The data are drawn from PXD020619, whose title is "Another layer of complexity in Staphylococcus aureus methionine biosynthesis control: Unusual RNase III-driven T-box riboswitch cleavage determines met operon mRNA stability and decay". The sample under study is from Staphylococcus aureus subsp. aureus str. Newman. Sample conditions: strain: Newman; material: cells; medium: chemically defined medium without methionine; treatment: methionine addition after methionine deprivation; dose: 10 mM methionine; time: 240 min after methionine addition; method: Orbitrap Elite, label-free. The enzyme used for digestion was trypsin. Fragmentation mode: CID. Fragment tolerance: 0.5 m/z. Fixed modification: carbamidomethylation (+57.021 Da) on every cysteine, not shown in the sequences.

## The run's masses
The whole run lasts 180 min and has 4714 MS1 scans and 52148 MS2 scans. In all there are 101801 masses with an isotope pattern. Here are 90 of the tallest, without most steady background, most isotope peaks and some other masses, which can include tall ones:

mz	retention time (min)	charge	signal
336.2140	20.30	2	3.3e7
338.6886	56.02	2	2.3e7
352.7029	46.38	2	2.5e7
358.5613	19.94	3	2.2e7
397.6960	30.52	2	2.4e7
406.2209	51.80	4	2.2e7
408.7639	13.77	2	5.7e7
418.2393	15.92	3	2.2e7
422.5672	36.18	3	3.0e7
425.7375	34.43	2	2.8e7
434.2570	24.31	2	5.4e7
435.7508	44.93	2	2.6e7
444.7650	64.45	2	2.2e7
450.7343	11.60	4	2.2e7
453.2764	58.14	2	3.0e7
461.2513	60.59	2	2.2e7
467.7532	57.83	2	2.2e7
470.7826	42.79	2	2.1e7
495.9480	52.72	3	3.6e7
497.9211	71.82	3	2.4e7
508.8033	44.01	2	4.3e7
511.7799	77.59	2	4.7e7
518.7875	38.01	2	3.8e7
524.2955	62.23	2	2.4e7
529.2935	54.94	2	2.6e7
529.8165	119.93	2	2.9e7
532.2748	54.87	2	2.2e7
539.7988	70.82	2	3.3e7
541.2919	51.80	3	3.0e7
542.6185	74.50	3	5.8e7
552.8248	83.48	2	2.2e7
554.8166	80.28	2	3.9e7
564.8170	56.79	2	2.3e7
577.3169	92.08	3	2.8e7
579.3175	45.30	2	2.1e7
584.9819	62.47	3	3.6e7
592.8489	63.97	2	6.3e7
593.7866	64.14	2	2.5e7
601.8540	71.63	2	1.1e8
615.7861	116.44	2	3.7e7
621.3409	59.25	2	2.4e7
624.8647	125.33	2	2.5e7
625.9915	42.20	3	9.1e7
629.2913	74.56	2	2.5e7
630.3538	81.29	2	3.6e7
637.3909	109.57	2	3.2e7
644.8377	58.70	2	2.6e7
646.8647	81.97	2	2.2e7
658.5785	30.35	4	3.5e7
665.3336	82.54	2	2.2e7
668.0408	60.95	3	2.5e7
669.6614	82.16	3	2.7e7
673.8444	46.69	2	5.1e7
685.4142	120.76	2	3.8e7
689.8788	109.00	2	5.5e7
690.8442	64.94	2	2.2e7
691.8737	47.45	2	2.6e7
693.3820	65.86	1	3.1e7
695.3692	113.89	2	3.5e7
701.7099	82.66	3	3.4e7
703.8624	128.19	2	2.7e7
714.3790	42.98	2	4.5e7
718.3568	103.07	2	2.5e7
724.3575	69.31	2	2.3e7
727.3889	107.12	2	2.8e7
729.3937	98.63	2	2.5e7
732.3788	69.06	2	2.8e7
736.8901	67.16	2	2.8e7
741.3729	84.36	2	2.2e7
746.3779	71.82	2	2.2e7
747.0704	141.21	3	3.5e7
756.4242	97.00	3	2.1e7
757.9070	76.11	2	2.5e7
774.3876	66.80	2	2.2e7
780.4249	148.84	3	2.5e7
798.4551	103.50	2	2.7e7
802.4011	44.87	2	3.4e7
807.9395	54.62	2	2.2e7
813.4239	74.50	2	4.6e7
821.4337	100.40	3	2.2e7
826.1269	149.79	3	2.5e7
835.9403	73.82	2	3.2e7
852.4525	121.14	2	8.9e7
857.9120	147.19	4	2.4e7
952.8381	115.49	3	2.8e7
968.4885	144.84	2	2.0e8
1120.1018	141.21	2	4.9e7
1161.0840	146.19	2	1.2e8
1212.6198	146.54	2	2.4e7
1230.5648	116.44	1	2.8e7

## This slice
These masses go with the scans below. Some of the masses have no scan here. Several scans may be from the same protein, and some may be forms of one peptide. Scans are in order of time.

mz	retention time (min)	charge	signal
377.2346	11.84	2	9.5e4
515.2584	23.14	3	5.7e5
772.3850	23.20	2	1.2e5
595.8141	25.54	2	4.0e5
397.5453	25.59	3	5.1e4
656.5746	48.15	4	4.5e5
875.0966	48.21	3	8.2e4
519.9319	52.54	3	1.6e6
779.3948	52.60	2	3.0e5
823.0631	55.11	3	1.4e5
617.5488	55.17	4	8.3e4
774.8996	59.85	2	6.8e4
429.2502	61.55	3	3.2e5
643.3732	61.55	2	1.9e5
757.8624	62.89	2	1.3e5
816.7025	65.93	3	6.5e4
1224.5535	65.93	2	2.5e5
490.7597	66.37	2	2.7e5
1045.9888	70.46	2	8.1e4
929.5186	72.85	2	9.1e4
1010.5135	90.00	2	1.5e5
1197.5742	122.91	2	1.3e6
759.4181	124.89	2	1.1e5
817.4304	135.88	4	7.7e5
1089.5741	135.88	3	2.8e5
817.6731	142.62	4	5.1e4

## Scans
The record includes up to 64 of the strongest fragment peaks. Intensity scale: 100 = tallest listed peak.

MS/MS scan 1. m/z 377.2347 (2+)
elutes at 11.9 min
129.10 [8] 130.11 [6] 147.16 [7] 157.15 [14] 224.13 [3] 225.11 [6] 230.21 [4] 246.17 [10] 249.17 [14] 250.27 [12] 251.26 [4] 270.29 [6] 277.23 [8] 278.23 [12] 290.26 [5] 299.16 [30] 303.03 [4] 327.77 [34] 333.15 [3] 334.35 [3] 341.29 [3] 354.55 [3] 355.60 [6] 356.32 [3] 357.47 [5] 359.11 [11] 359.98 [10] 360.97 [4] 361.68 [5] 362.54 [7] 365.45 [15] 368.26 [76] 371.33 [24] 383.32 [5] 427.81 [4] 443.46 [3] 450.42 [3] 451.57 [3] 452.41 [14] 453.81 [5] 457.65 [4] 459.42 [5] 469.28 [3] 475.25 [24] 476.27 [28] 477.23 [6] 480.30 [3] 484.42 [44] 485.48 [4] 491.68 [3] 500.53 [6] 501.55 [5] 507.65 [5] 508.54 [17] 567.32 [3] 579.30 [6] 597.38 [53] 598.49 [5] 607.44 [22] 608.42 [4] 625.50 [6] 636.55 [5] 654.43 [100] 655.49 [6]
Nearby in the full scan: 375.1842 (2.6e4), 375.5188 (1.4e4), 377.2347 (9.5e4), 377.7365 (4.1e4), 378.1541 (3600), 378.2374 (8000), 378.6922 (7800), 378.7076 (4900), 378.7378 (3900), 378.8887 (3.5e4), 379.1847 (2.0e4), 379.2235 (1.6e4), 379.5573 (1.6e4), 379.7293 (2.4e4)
Fragment matches:
147.16 → y1 +K
246.17 → y2 +V
383.32 → y3 +H
484.42 → y4 +T
597.38 → y5 +L
299.16 → y5++
654.43 → y6 +G
327.77 → y6++
157.15 → b2 +VG
270.29 → b3 +L
371.33 → b4 +T
607.44 → b6 +HV
368.26 → precursor-H2O++
485.48 → y4 M+1
598.49 → y5 M+1
608.42 → b6 M+1
655.49 → y6 M+1
Candidate sequences:
  VGLTHVK, probability 0.99
Source protein: Amino acid ABC transporter, ATP-binding protein (NWMN_2311, A0A0H3KAA1)

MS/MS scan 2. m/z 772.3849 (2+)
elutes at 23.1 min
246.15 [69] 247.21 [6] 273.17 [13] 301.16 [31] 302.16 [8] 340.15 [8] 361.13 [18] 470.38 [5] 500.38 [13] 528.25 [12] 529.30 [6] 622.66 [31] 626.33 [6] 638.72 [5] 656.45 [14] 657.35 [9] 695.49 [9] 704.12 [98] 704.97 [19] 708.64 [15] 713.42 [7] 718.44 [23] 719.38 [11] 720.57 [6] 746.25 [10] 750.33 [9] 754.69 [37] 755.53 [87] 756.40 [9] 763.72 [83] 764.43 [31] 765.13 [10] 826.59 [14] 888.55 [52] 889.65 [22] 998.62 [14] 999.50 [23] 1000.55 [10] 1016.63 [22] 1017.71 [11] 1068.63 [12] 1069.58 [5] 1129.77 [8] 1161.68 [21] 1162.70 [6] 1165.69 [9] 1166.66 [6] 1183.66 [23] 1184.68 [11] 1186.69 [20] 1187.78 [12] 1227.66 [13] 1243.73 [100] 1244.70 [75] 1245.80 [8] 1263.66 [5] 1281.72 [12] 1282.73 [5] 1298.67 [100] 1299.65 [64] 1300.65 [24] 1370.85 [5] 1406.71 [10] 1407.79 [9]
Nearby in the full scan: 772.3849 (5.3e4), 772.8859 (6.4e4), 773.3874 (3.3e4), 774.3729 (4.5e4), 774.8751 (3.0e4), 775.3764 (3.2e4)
Fragment matches:
246.15 → y2 +AR
361.13 → y3 +D
718.44 → y6 +NKD
888.55 → y8 +GL
1016.63 → y9 +Q
1129.77 → y10 +L
1186.69 → y11 +G
1243.73 → y12 +G
622.66 → y12++
1406.71 → y13 +Y
704.12 → y13++
301.16 → b2 +HY
528.25 → b5 +GGL
656.45 → b6 +Q
713.42 → b7 +G
826.59 → b8 +L
1068.63 → b10 +NK
1183.66 → b11 +D
1298.67 → b12 +D
998.62 → y9-H2O
999.50 → y9-NH3
340.15 → b3-H2O
1165.69 → b11-H2O
1281.72 → b12-NH3
273.17 → a2
500.38 → a5
763.72 → precursor-H2O++
719.38 → y6 M+1
889.65 → y8 M+1
1000.55 → y9-NH3 M+1
1017.71 → y9 M+1
1069.58 → b10 M+1
1184.68 → b11 M+1
1187.78 → y11 M+1
1244.70 → y12 M+1
1282.73 → b12-NH3 M+1
1299.65 → b12 M+1
1407.79 → y13 M+1
Candidate sequences:
  HYGGLQGLNKDDAR, probability 0.99
Source protein: 2,3-bisphosphoglycerate-dependent phosphoglycerate mutase (gpmA, A6QJQ5)

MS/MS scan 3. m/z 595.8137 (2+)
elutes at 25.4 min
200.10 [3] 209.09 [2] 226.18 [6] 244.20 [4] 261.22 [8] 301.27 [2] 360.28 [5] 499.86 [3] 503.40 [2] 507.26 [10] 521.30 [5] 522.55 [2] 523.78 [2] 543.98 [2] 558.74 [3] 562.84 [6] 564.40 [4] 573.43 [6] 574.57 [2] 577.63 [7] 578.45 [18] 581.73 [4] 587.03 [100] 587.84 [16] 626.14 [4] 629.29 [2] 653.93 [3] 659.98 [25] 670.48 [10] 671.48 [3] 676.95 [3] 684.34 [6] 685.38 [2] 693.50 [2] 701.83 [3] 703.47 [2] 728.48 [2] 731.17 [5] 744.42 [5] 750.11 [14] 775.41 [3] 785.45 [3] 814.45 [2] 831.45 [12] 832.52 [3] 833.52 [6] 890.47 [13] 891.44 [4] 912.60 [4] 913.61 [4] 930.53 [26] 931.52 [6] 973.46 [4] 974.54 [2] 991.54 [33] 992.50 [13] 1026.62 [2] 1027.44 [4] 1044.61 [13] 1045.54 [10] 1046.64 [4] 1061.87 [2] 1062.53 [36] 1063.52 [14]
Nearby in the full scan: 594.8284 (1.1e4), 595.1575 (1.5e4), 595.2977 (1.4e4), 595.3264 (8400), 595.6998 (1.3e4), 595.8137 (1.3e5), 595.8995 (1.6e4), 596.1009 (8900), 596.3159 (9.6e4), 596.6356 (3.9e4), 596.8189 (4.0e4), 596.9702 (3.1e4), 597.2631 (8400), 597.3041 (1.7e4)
Fragment matches:
261.22 → y2 +NK
360.28 → y3 +V
507.26 → y4 +F
670.48 → y5 +Y
833.52 → y6 +Y
890.47 → y7 +G
991.54 → y8 +T
1062.53 → y9 +A
200.10 → b2 +KA
301.27 → b3 +T
521.30 → b5 +GY
684.34 → b6 +Y
831.45 → b7 +F
930.53 → b8 +V
1044.61 → b9 +N
244.20 → y2-NH3
973.46 → y8-H2O
503.40 → b5-H2O
814.45 → b7-NH3
912.60 → b8-H2O
1026.62 → b9-H2O
1027.44 → b9-NH3
587.03 → precursor-H2O++
671.48 → y5 M+1
685.38 → b6 M+1
832.52 → b7 M+1
891.44 → y7 M+1
931.52 → b8 M+1
992.50 → y8 M+1
1063.52 → y9 M+1
Candidate sequences:
  KATGYYFVNK, probability 0.99
Source protein: Staphylococcal tandem lipoprotein (lpl9nm, A0A0H3K710)

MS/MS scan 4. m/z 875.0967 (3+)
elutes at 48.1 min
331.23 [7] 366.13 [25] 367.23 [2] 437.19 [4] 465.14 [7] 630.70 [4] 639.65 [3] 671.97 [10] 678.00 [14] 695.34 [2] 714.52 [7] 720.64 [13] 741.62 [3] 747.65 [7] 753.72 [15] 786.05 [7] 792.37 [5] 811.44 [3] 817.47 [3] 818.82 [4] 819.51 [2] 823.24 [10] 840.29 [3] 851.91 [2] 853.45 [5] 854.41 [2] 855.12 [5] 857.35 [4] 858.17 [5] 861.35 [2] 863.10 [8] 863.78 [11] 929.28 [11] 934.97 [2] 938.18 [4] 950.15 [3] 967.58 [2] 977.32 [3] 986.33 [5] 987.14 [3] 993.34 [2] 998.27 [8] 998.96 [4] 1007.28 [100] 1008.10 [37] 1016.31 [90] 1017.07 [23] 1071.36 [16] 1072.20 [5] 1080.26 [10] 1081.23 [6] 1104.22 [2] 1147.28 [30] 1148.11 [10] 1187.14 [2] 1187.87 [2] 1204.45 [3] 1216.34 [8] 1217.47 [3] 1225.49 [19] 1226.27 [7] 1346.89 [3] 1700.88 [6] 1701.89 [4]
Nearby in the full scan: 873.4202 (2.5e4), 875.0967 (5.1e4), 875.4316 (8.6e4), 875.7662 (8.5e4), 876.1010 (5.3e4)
Fragment matches:
331.23 → y2 +RR
993.34 → y8
818.82 → y13++
967.58 → y16++ +PAE
1016.31 → y17++ +P
678.00 → y17+++
1080.26 → y18++ +K
720.64 → y18+++
753.72 → y19+++ +V
366.13 → b3 +SYD
465.14 → b4 +V
1147.28 → b20++
1225.49 → b21++ +R
1007.28 → y17-H2O++
1216.34 → b21-H2O++
437.19 → a4
1071.36 → b10-NH3 or y18-H2O++
367.23 → b3 M+1
Candidate sequences:
  SYDVKPPAETEEQREAYLADRR, probability 0.99
Source protein: 2,3-bisphosphoglycerate-dependent phosphoglycerate mutase (gpmA, A6QJQ5)

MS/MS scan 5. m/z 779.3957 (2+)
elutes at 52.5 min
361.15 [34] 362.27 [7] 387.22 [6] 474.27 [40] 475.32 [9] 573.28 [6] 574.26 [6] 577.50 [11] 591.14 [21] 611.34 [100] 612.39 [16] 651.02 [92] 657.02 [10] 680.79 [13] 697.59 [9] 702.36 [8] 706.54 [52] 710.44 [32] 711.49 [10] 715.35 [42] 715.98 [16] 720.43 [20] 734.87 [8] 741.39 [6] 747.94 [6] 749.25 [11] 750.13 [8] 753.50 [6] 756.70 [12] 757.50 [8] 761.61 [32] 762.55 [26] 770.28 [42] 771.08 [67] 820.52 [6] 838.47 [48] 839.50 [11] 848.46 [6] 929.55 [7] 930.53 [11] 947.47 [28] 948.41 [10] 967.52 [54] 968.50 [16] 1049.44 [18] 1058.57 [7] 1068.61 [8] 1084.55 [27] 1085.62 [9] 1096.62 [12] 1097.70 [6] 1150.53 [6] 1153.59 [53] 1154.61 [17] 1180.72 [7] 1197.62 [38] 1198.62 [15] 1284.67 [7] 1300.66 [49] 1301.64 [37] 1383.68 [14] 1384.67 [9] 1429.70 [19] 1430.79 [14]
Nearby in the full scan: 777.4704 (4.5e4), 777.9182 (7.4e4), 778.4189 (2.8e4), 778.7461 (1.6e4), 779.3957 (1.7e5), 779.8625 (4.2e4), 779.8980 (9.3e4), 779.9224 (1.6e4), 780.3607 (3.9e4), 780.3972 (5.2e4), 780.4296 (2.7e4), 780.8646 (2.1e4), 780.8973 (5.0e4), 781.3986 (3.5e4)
Fragment matches:
361.15 → y2 +WR
474.27 → y3 +I
611.34 → y4 +H
710.44 → y5 +V
838.47 → y6 +Q
967.52 → y7 +E
1096.62 → y8 +E
1153.59 → y9 +G
577.50 → y9++
1300.66 → y10 +F
651.02 → y10++
1429.70 → y11 +E
715.35 → y11++
720.43 → b6
848.46 → b7 +Q
947.47 → b8 +V
1084.55 → b9 +H
1197.62 → b10 +I
1383.68 → b11 +W
387.22 → b3-H2O
573.28 → b5-H2O
574.26 → b5-NH3
702.36 → b6-H2O
929.55 → b8-H2O
930.53 → b8-NH3
1180.72 → b10-NH3
770.28 → precursor-H2O++
362.27 → y2 M+1
475.32 → y3 M+1
612.39 → y4 M+1
711.49 → y5 M+1
839.50 → y6 M+1
948.41 → b8 M+1
968.50 → y7 M+1
1085.62 → b9 M+1
1097.70 → y8 M+1
1154.61 → y9 M+1
1198.62 → b10 M+1
1301.64 → y10 M+1
1384.67 → b11 M+1
1430.79 → y11 M+1
Candidate sequences:
  KEFGEEQVHIWR, probability 0.99
Source protein: 2,3-bisphosphoglycerate-dependent phosphoglycerate mutase (gpmA, A6QJQ5)

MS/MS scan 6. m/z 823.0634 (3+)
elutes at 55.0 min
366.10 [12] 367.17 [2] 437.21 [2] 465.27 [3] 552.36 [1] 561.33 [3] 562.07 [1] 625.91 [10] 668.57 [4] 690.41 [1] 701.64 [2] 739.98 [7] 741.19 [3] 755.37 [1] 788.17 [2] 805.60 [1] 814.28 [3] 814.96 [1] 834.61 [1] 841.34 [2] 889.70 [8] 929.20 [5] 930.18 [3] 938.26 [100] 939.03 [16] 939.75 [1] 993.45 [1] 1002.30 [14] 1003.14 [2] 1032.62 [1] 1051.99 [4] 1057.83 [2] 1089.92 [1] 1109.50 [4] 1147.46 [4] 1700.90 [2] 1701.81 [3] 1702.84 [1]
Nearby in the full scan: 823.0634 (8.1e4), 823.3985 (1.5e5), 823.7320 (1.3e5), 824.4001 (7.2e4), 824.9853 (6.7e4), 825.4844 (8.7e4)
Compared with scan 4, this peptide measures about 156.10 Da lighter. Recurring here: scan 4's b3, b4 and b20++. Shifted by that mass, divided by the ion's charge: that scan's y16++ to 889.70 (y15++ here), y17++ to 938.26 (y16++ here), y18++ to 1002.30 (y17++ here), y18+++ to 668.57 (y17+++ here).
Fragment matches:
889.70 → y15++
938.26 → y16++ +P
1002.30 → y17++ +K
668.57 → y17+++
1051.99 → y18++ +V
1109.50 → y19++ +D
739.98 → y19+++
366.10 → b3 +SYD
465.27 → b4 +V
1147.46 → b20++
437.21 → a4
625.91 → y10++ or y16+++
367.17 → b3 M+1
Candidate sequences:
  SYDVKPPAETEEQREAYLADR, probability 0.99
Source protein: 2,3-bisphosphoglycerate-dependent phosphoglycerate mutase (gpmA, A6QJQ5)

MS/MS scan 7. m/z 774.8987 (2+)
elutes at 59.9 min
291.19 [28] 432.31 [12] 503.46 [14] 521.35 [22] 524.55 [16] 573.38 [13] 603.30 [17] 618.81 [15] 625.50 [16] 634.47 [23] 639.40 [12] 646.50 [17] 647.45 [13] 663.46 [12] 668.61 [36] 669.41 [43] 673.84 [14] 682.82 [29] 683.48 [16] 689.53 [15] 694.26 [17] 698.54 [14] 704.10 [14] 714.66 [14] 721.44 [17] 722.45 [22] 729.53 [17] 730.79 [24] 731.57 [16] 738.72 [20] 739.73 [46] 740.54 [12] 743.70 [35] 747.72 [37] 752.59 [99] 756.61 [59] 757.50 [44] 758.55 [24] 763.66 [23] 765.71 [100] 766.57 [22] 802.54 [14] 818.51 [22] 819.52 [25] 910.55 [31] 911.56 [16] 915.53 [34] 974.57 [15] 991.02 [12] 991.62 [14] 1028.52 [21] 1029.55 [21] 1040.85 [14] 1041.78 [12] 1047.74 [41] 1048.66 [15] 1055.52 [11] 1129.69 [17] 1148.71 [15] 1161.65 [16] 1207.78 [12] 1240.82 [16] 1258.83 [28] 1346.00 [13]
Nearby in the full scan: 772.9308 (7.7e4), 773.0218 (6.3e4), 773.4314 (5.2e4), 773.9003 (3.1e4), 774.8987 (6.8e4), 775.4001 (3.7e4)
Fragment matches: -
Candidate sequences: not identified

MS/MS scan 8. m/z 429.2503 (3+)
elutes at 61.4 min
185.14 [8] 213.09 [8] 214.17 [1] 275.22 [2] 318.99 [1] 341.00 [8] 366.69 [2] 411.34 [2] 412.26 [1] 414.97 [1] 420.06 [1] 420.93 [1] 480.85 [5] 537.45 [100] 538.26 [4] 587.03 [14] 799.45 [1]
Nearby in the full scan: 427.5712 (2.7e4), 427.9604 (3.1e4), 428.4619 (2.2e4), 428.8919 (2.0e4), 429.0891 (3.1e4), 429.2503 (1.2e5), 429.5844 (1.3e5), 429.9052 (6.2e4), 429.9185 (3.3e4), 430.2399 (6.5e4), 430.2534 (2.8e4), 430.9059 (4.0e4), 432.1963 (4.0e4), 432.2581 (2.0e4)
Fragment matches:
480.85 → y8++
537.45 → y9++ +L
587.03 → y10++ +V
213.09 → b2 +IV
185.14 → a2
Candidate sequences:
  IVLLDNVEDKK, probability 0.99
Source protein: Staphylococcal tandem lipoprotein (lpl9nm, A0A0H3K710)

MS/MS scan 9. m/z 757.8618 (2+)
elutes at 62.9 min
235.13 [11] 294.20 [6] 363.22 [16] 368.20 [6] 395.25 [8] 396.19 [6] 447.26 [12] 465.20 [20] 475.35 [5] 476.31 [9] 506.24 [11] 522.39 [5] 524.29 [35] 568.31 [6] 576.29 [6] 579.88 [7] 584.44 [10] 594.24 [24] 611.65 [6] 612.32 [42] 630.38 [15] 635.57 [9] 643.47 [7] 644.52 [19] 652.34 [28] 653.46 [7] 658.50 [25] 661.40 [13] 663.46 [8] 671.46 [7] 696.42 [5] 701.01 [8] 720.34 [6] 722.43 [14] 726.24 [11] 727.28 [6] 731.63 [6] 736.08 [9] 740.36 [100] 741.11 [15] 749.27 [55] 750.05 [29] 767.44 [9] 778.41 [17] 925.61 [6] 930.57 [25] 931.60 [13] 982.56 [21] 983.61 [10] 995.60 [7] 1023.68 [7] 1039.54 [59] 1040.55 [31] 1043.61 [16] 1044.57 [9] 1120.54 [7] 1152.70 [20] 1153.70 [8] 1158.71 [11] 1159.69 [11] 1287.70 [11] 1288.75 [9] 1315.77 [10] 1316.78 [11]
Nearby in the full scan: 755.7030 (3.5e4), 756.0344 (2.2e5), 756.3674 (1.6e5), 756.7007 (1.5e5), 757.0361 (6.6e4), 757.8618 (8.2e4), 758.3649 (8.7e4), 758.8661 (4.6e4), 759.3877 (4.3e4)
Fragment matches:
395.25 → y3 +GYR
524.29 → y4 +E
652.34 → y5 +K
767.44 → y6 +D
930.57 → y7 +Y
1043.61 → y8 +L
522.39 → y8++
1158.71 → y9 +D
579.88 → y9++
1287.70 → y10 +E
644.52 → y10++
701.01 → y11++ +L
1120.54 → b9
506.24 → y4-H2O
568.31 → b5-NH3
1159.69 → b10-H2O
720.34 → a6
749.27 → precursor-H2O++
653.46 → y5 M+1
931.60 → y7 M+1
1044.57 → y8 M+1
1288.75 → y10 M+1
Candidate sequences:
  NLEDLYDKEGYR, probability 0.99
Source protein: Staphylococcal tandem lipoprotein (lpl9nm, A0A0H3K710) (or a close relative)

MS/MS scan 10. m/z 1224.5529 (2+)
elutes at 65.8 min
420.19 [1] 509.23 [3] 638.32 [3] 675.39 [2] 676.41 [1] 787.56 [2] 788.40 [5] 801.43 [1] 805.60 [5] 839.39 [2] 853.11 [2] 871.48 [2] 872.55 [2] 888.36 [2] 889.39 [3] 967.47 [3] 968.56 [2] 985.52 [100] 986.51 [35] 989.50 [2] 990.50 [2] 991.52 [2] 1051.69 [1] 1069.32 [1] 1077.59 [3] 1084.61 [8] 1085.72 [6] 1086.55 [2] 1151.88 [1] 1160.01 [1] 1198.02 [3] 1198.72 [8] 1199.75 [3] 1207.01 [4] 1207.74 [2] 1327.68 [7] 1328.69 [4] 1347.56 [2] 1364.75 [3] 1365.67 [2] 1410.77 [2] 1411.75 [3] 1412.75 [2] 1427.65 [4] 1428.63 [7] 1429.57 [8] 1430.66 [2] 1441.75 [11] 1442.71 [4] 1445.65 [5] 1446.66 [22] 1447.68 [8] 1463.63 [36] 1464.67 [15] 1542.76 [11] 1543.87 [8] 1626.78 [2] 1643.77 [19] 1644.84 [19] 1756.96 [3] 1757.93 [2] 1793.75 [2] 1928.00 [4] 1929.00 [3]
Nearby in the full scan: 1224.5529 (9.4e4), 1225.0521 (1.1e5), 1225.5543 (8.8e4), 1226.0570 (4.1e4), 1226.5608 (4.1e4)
Fragment matches:
509.23 → y4
638.32 → y5 +E
801.43 → y6 +Y
985.52 → y8 +PS
1084.61 → y9 +V
1198.72 → y10 +N
1327.68 → y11 +E
1441.75 → y12 +N
1542.76 → y13 +T
1643.77 → y14 +T
1756.96 → y15 +I
1928.00 → y17 +GN
805.60 → b7
1364.75 → b12
1463.63 → b13 +V
871.48 → y7-NH3
967.47 → y8-H2O
1626.78 → y14-NH3
675.39 → b6-NH3
788.40 → b7-NH3
889.39 → b8-NH3
989.50 → b9-H2O
990.50 → b9-NH3
1347.56 → b12-NH3
1445.65 → b13-H2O
1446.66 → b13-NH3
986.51 → y8 M+1
1085.72 → y9 M+1
1199.75 → y10 M+1
1328.69 → y11 M+1
1365.67 → b12 M+1
1442.71 → y12 M+1
1447.68 → b13-NH3 M+1
1464.67 → b13 M+1
1543.87 → y13 M+1
1644.84 → y14 M+1
1757.93 → y15 M+1
1929.00 → y17 M+1
Candidate sequences:
  NYQDGNITTNENVPSYEAQYK, probability 0.99
Source protein: Staphylococcal tandem lipoprotein (lpl9nm, A0A0H3K710)

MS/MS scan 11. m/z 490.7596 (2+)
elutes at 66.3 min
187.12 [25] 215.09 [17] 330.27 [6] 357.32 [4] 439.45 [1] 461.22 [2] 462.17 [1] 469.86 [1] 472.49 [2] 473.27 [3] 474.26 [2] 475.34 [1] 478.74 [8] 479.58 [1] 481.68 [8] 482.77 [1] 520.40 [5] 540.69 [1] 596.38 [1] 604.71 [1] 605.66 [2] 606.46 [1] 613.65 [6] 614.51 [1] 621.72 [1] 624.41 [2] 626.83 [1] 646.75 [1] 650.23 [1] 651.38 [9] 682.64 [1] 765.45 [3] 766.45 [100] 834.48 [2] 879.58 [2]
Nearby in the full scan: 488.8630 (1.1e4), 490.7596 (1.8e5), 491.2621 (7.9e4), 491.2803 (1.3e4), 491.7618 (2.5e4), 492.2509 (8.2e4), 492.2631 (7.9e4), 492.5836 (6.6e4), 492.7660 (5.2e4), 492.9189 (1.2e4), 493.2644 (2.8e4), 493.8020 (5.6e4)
Fragment matches:
357.32 → y3 +PIK
520.40 → y4 +Y
651.38 → y5 +M
766.45 → y6 +D
215.09 → b2 +TL
330.27 → b3 +D
834.48 → b7
187.12 → a2
481.68 → precursor-H2O++
Candidate sequences:
  TLDMYPIK, probability 0.99
Source protein: Staphylococcal tandem lipoprotein (lpl9nm, A0A0H3K710) (or a close relative)

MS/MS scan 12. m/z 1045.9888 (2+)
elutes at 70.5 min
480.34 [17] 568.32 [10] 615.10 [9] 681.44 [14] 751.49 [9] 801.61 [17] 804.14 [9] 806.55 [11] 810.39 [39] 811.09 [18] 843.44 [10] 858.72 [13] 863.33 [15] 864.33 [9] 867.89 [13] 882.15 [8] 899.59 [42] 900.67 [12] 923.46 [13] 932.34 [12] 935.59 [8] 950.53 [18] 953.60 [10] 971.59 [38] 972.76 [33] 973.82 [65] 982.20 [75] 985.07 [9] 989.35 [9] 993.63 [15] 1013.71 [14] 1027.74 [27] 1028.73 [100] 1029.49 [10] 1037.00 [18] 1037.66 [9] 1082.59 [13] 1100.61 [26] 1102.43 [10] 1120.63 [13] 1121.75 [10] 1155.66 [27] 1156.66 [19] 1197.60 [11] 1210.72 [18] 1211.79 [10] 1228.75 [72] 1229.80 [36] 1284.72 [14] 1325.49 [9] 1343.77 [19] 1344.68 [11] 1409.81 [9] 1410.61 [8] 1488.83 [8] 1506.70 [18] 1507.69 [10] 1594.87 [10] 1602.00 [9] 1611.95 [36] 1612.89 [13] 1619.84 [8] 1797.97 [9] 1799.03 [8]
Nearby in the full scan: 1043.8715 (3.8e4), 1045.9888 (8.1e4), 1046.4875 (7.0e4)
Against scan 9, the neutral mass is about 576.25 Da heavier. Shared peaks include that scan's b9. Shifted by that mass: scan 9's y3 to 971.59 (y8 here), y4 to 1100.61 (y9 here), y5 to 1228.75 (y10 here), y6 to 1343.77 (y11 here), y7 to 1506.70 (y12 here).
Fragment matches:
480.34 → y4
751.49 → y6 +RD
971.59 → y8 +GY
1100.61 → y9 +E
1228.75 → y10 +K
615.10 → y10++
1343.77 → y11 +D
1506.70 → y12 +Y
1619.84 → y13 +L
810.39 → y13++
989.35 → y16++ +LED
1120.63 → b9
1611.95 → b13
806.55 → b13++
1797.97 → b15 +GE
899.59 → b15++
953.60 → y8-H2O
1082.59 → y9-H2O
1210.72 → y10-H2O
1488.83 → y12-H2O
801.61 → y13-H2O++
568.32 → b5-NH3
1594.87 → b13-NH3
1037.00 → precursor-H2O++
1121.75 → b9 M+1
1211.79 → y10-H2O M+1
1229.80 → y10 M+1
1344.68 → y11 M+1
1507.69 → y12 M+1
1612.89 → b13 M+1
1799.03 → b15 M+1
Candidate sequences:
  NLEDLYDKEGYRDGEFK, probability 0.99
Source protein: Staphylococcal tandem lipoprotein (lpl9nm, A0A0H3K710) (or a close relative)

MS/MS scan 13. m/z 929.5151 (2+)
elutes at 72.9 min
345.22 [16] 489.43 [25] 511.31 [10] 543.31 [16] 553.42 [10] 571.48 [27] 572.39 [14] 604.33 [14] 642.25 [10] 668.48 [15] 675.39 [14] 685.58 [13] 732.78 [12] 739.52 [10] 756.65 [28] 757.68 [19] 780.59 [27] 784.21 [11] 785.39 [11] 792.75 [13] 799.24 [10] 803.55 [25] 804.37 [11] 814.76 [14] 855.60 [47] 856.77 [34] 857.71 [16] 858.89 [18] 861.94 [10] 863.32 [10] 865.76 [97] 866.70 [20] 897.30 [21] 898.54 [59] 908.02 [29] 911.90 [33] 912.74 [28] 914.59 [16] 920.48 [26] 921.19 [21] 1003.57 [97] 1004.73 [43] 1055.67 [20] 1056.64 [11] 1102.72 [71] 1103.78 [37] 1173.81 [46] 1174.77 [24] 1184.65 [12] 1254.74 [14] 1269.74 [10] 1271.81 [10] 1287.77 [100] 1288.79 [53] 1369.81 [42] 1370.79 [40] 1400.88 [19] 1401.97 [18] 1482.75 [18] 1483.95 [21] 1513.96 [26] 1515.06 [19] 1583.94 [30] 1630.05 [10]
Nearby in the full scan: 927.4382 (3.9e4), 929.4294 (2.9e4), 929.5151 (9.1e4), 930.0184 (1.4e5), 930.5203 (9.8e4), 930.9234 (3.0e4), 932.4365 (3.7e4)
Fragment matches: -
Candidate sequences: unknown

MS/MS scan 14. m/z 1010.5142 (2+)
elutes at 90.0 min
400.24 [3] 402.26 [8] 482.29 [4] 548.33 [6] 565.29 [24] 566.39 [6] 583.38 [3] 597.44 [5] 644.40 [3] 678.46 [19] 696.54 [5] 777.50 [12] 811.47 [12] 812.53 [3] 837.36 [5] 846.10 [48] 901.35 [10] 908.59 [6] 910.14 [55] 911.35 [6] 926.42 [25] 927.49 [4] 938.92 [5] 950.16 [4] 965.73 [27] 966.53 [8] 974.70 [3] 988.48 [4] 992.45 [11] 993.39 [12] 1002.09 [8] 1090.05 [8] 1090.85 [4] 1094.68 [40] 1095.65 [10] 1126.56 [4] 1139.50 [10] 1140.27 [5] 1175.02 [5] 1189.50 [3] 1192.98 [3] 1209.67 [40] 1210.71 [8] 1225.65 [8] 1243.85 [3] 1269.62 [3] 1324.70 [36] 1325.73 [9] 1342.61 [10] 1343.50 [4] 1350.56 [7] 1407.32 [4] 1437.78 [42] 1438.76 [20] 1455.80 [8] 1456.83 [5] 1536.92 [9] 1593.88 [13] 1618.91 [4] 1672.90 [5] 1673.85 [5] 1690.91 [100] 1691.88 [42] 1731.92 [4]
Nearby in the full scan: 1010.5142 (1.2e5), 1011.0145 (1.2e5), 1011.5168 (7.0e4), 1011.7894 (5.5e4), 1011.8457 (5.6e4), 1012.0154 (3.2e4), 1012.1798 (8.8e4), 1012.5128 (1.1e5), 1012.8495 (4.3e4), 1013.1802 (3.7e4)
Fragment matches:
402.26 → y3 +LNR
777.50 → y6 +VLY
965.73 → y8 +GM
1094.68 → y9 +E
1209.67 → y10 +D
1324.70 → y11 +D
1437.78 → y12 +L
1536.92 → y13 +V
1593.88 → y14 +G
1690.91 → y15 +P
846.10 → y15++
910.14 → y16++ +K
583.38 → b6
696.54 → b7 +L
811.47 → b8 +D
926.42 → b9 +D
1342.61 → b13
1455.80 → b14 +L
1618.91 → b15 +Y
1731.92 → b16 +L
1672.90 → y15-H2O
1673.85 → y15-NH3
1225.65 → b12-H2O
565.29 → y4 or b6-H2O
678.46 → y5 or b7-H2O
812.53 → b8 M+1
927.49 → b9 M+1
966.53 → y8 M+1
1095.65 → y9 M+1
1210.71 → y10 M+1
1325.73 → y11 M+1
1343.50 → b13 M+1
1456.83 → b14 M+1
1691.88 → y15 M+1
Candidate sequences:
  SNKPGVLDDEGMVLYLNR, probability 0.70
  SNKPGVIDDEGMVLYLNR, probability 0.30
Leucine and isoleucine cannot be told apart here.
Source protein: Staphylococcal tandem lipoprotein (lpl9nm, A0A0H3K710)

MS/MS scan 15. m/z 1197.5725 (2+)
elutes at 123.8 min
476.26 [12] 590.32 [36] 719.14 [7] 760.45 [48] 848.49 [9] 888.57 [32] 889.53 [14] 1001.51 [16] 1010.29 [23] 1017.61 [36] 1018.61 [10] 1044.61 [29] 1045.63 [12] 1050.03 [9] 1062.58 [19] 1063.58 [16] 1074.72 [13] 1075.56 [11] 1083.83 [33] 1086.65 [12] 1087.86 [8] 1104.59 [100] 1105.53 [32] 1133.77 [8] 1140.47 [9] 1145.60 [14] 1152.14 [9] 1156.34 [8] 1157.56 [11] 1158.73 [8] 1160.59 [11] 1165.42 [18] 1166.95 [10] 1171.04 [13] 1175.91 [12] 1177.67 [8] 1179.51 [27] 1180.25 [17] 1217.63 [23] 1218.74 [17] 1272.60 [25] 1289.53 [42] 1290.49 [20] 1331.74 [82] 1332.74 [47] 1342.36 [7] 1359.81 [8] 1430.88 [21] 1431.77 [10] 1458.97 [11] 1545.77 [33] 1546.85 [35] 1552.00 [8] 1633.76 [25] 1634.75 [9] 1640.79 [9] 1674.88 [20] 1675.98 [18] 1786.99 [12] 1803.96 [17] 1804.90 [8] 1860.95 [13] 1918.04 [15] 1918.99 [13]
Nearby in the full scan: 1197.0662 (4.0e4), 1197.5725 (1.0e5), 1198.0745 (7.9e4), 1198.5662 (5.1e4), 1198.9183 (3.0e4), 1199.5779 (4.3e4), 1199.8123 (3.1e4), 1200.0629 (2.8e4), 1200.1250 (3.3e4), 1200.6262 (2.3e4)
Fragment matches:
590.32 → y5
760.45 → y7 +GI
888.57 → y8 +Q
1017.61 → y9 +E
1104.59 → y10 +S
1217.63 → y11 +L
1331.74 → y12 +N
1430.88 → y13 +V
1545.77 → y14 +D
1674.88 → y15 +E
1860.95 → y16 +W
1010.29 → y18++ +TG
1083.83 → y19++ +F
848.49 → b7
1062.58 → b9 +DV
1289.53 → b11 +NL
1633.76 → b14 +SEQ
1803.96 → b16 +GI
1086.65 → y10-H2O
1074.72 → y19-H2O++
1044.61 → b9-H2O
1272.60 → b11-NH3
1359.81 → b12-NH3
1786.99 → b16-NH3
476.26 → y4 or b4
1918.04 → y17 or b17
889.53 → y8 M+1
1018.61 → y9 M+1
1045.63 → b9-H2O M+1
1063.58 → b9 M+1
1105.53 → y10 M+1
1218.74 → y11 M+1
1290.49 → b11 M+1
1332.74 → y12 M+1
1431.77 → y13 M+1
1546.85 → y14 M+1
1634.75 → b14 M+1
1675.98 → y15 M+1
1804.90 → b16 M+1
Candidate sequences:
  NLFTGWEDVNLSEQGINEATR at M+1, probability 0.90
Source protein: 2,3-bisphosphoglycerate-dependent phosphoglycerate mutase (gpmA, A6QJQ5)

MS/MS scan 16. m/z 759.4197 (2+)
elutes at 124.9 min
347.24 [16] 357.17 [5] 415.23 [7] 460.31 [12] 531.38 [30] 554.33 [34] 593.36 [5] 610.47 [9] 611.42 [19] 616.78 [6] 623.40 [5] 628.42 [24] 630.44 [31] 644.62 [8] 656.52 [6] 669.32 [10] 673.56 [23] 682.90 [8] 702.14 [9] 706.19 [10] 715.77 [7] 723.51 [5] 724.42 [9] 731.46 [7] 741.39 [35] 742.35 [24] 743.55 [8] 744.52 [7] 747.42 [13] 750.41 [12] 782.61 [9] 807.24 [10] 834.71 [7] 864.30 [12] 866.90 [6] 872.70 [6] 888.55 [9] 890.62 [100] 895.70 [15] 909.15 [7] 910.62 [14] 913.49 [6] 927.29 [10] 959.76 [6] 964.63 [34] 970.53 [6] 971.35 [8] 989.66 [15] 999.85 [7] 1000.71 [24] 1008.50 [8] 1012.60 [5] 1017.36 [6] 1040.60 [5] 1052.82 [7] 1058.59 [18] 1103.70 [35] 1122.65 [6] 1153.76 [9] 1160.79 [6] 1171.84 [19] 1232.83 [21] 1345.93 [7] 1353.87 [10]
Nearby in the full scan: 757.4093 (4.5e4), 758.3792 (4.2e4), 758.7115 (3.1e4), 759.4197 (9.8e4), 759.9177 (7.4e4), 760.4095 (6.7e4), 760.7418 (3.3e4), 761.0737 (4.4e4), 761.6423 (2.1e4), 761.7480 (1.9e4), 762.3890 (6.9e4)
Fragment matches:
347.24 → y3 +TVK
460.31 → y4 +I
630.44 → y6 +GL
890.62 → y8 +ME
989.66 → y9 +V
1103.70 → y10 +N
1232.83 → y11 +E
1345.93 → y12 +L
673.56 → y12++
415.23 → b4
628.42 → b6 +NV
888.55 → b8 +ME
1058.59 → b10 +GL
872.70 → y8-H2O
610.47 → b6-H2O
611.42 → b6-NH3
741.39 → b7-H2O
1040.60 → b10-H2O
1153.76 → b11-H2O
1353.87 → b13-H2O
731.46 → a7
750.41 → precursor-H2O++
Candidate sequences:
  TALENVMEGLITVK, probability 0.99
Source protein: Amino acid ABC transporter, ATP-binding protein (NWMN_2311, A0A0H3KAA1)

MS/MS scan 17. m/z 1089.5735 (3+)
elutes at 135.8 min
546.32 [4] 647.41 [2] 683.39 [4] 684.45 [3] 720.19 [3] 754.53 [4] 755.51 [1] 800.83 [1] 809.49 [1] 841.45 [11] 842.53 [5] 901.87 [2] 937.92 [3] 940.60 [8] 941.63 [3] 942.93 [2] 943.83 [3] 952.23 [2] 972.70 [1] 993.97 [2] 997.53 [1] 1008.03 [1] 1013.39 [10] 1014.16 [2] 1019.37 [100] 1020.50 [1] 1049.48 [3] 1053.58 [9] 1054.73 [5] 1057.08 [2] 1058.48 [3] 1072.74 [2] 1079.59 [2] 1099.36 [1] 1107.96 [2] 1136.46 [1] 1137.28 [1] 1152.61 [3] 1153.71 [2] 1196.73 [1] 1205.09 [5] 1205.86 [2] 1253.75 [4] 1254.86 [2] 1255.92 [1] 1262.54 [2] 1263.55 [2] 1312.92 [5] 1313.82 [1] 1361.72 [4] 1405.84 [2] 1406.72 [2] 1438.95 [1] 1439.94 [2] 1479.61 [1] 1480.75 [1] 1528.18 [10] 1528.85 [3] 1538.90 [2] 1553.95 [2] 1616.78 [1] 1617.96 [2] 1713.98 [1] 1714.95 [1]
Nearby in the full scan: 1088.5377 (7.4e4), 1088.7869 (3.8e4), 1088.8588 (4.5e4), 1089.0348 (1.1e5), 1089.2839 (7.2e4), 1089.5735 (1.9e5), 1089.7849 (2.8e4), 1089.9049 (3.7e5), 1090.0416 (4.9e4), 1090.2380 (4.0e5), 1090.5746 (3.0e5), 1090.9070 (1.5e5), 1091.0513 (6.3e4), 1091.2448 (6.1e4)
Fragment matches:
546.32 → y5
683.39 → y6 +H
754.53 → y7 +A
841.45 → y8 +S
940.60 → y9 +V
1053.58 → y10 +L
1152.61 → y11 +V
1253.75 → y12 +T
1312.92 → y24++
1528.18 → y27++ +PFW
755.51 → y7 M+1
842.53 → y8 M+1
941.63 → y9 M+1
1054.73 → y10 M+1
1153.71 → y11 M+1
1254.86 → y12 M+1
Candidate sequences:
  VIPFWTDHISQYLLDGQTVLVSAHGNSIR, probability 0.99
Source protein: 2,3-bisphosphoglycerate-dependent phosphoglycerate mutase (gpmA, A6QJQ5)

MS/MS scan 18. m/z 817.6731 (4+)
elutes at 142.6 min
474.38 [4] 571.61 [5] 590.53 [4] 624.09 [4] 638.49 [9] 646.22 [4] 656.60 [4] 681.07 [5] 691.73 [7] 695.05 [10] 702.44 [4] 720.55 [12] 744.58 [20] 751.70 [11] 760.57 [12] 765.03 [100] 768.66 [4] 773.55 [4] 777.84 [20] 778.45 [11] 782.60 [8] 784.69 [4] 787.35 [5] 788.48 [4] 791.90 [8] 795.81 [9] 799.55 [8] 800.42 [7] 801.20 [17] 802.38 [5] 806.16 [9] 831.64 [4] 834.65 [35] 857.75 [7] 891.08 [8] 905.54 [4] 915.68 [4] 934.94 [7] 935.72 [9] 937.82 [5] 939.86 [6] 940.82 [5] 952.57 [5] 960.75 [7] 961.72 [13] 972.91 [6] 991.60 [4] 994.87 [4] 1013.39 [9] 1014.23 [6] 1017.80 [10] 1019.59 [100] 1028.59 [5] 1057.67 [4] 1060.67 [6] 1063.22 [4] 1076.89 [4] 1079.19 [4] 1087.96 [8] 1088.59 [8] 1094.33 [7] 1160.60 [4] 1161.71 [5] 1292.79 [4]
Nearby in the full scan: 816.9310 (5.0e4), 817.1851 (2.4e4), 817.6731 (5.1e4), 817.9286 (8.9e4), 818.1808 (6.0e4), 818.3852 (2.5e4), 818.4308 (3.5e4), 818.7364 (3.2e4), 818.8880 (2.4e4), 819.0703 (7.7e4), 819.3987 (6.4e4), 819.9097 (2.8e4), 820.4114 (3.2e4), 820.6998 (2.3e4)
Fragment matches:
777.84 → y15++
834.65 → y16++ +L
891.08 → y17++ +L
1019.59 → y27+++
801.20 → b13++
1292.79 → b23++
720.55 → y14++ or y20+++
744.58 → b12++ or b6
Candidate sequences:
  VIPFWTDHISQYLLDGQTVLVSAHGN[+0.9840]SIR, probability 0.45
  VIPFWTDHISQYLLDGQ[+0.9840]TVLVSAHGNSIR, probability 0.25
Too few site-determining ions to place the modification firmly.
Source protein: 2,3-bisphosphoglycerate-dependent phosphoglycerate mutase (gpmA, A6QJQ5), if the peptide is right

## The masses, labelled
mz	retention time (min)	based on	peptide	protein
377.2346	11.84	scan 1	VGLTHVK	Amino acid ABC transporter, ATP-binding protein (A0A0H3KAA1)
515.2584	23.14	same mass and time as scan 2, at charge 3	HYGGLQGLNKDDAR	gpmA
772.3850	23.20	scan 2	HYGGLQGLNKDDAR	gpmA
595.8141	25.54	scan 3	KATGYYFVNK	lpl9nm
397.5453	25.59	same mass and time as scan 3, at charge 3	KATGYYFVNK	lpl9nm
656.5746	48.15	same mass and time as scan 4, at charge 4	SYDVKPPAETEEQREAYLADRR	gpmA
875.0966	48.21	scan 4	SYDVKPPAETEEQREAYLADRR	gpmA
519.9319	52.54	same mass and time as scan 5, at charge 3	KEFGEEQVHIWR	gpmA
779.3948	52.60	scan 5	KEFGEEQVHIWR	gpmA
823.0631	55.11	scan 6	SYDVKPPAETEEQREAYLADR	gpmA
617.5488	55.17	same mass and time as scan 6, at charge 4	SYDVKPPAETEEQREAYLADR	gpmA
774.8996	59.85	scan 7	unknown	-
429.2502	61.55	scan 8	IVLLDNVEDKK	lpl9nm
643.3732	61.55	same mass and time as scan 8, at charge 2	IVLLDNVEDKK	lpl9nm
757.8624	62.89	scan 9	NLEDLYDKEGYR	lpl9nm (or a close relative)
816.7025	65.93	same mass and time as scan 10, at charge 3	NYQDGNITTNENVPSYEAQYK	lpl9nm
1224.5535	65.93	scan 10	NYQDGNITTNENVPSYEAQYK	lpl9nm
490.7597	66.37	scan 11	TLDMYPIK	lpl9nm (or a close relative)
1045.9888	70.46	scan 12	NLEDLYDKEGYRDGEFK	lpl9nm (or a close relative)
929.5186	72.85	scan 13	unknown	-
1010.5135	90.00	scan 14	SNKPGVLDDEGMVLYLNR (I or L uncertain)	lpl9nm
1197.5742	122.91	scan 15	NLFTGWEDVNLSEQGINEATR at M+1	gpmA
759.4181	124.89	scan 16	TALENVMEGLITVK	Amino acid ABC transporter, ATP-binding protein (A0A0H3KAA1)
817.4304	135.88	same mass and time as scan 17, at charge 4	VIPFWTDHISQYLLDGQTVLVSAHGNSIR	gpmA
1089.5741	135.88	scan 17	VIPFWTDHISQYLLDGQTVLVSAHGNSIR	gpmA
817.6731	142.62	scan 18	VIPFWTDHISQYLLDGQTVLVSAHGN[+0.9840]SIR (only a guess)	gpmA, if the peptide is right

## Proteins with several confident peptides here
- Scans 1 and 16: 2 peptides of Amino acid ABC transporter, ATP-binding protein (NWMN_2311, A0A0H3KAA1). These scans cover residues 94-107 and 125-131 of its 243 residues.
- Scans 2, 4, 5, 6, 15 and 17: 6 peptides of 2,3-bisphosphoglycerate-dependent phosphoglycerate mutase (gpmA, A6QJQ5). These scans cover residues 18-38, 89-114, 116-137 and 159-187 of its 228 residues. Scan 18 may belong here too.
- Scans 3, 8, 9, 10, 11, 12 and 14: 7 peptides of Staphylococcal tandem lipoprotein (lpl9nm, A0A0H3K710). These scans cover residues 53-77, 93-110, 114-123, 146-156 and 178-198 of its 270 residues. 3 of the peptides could also come from a close relative.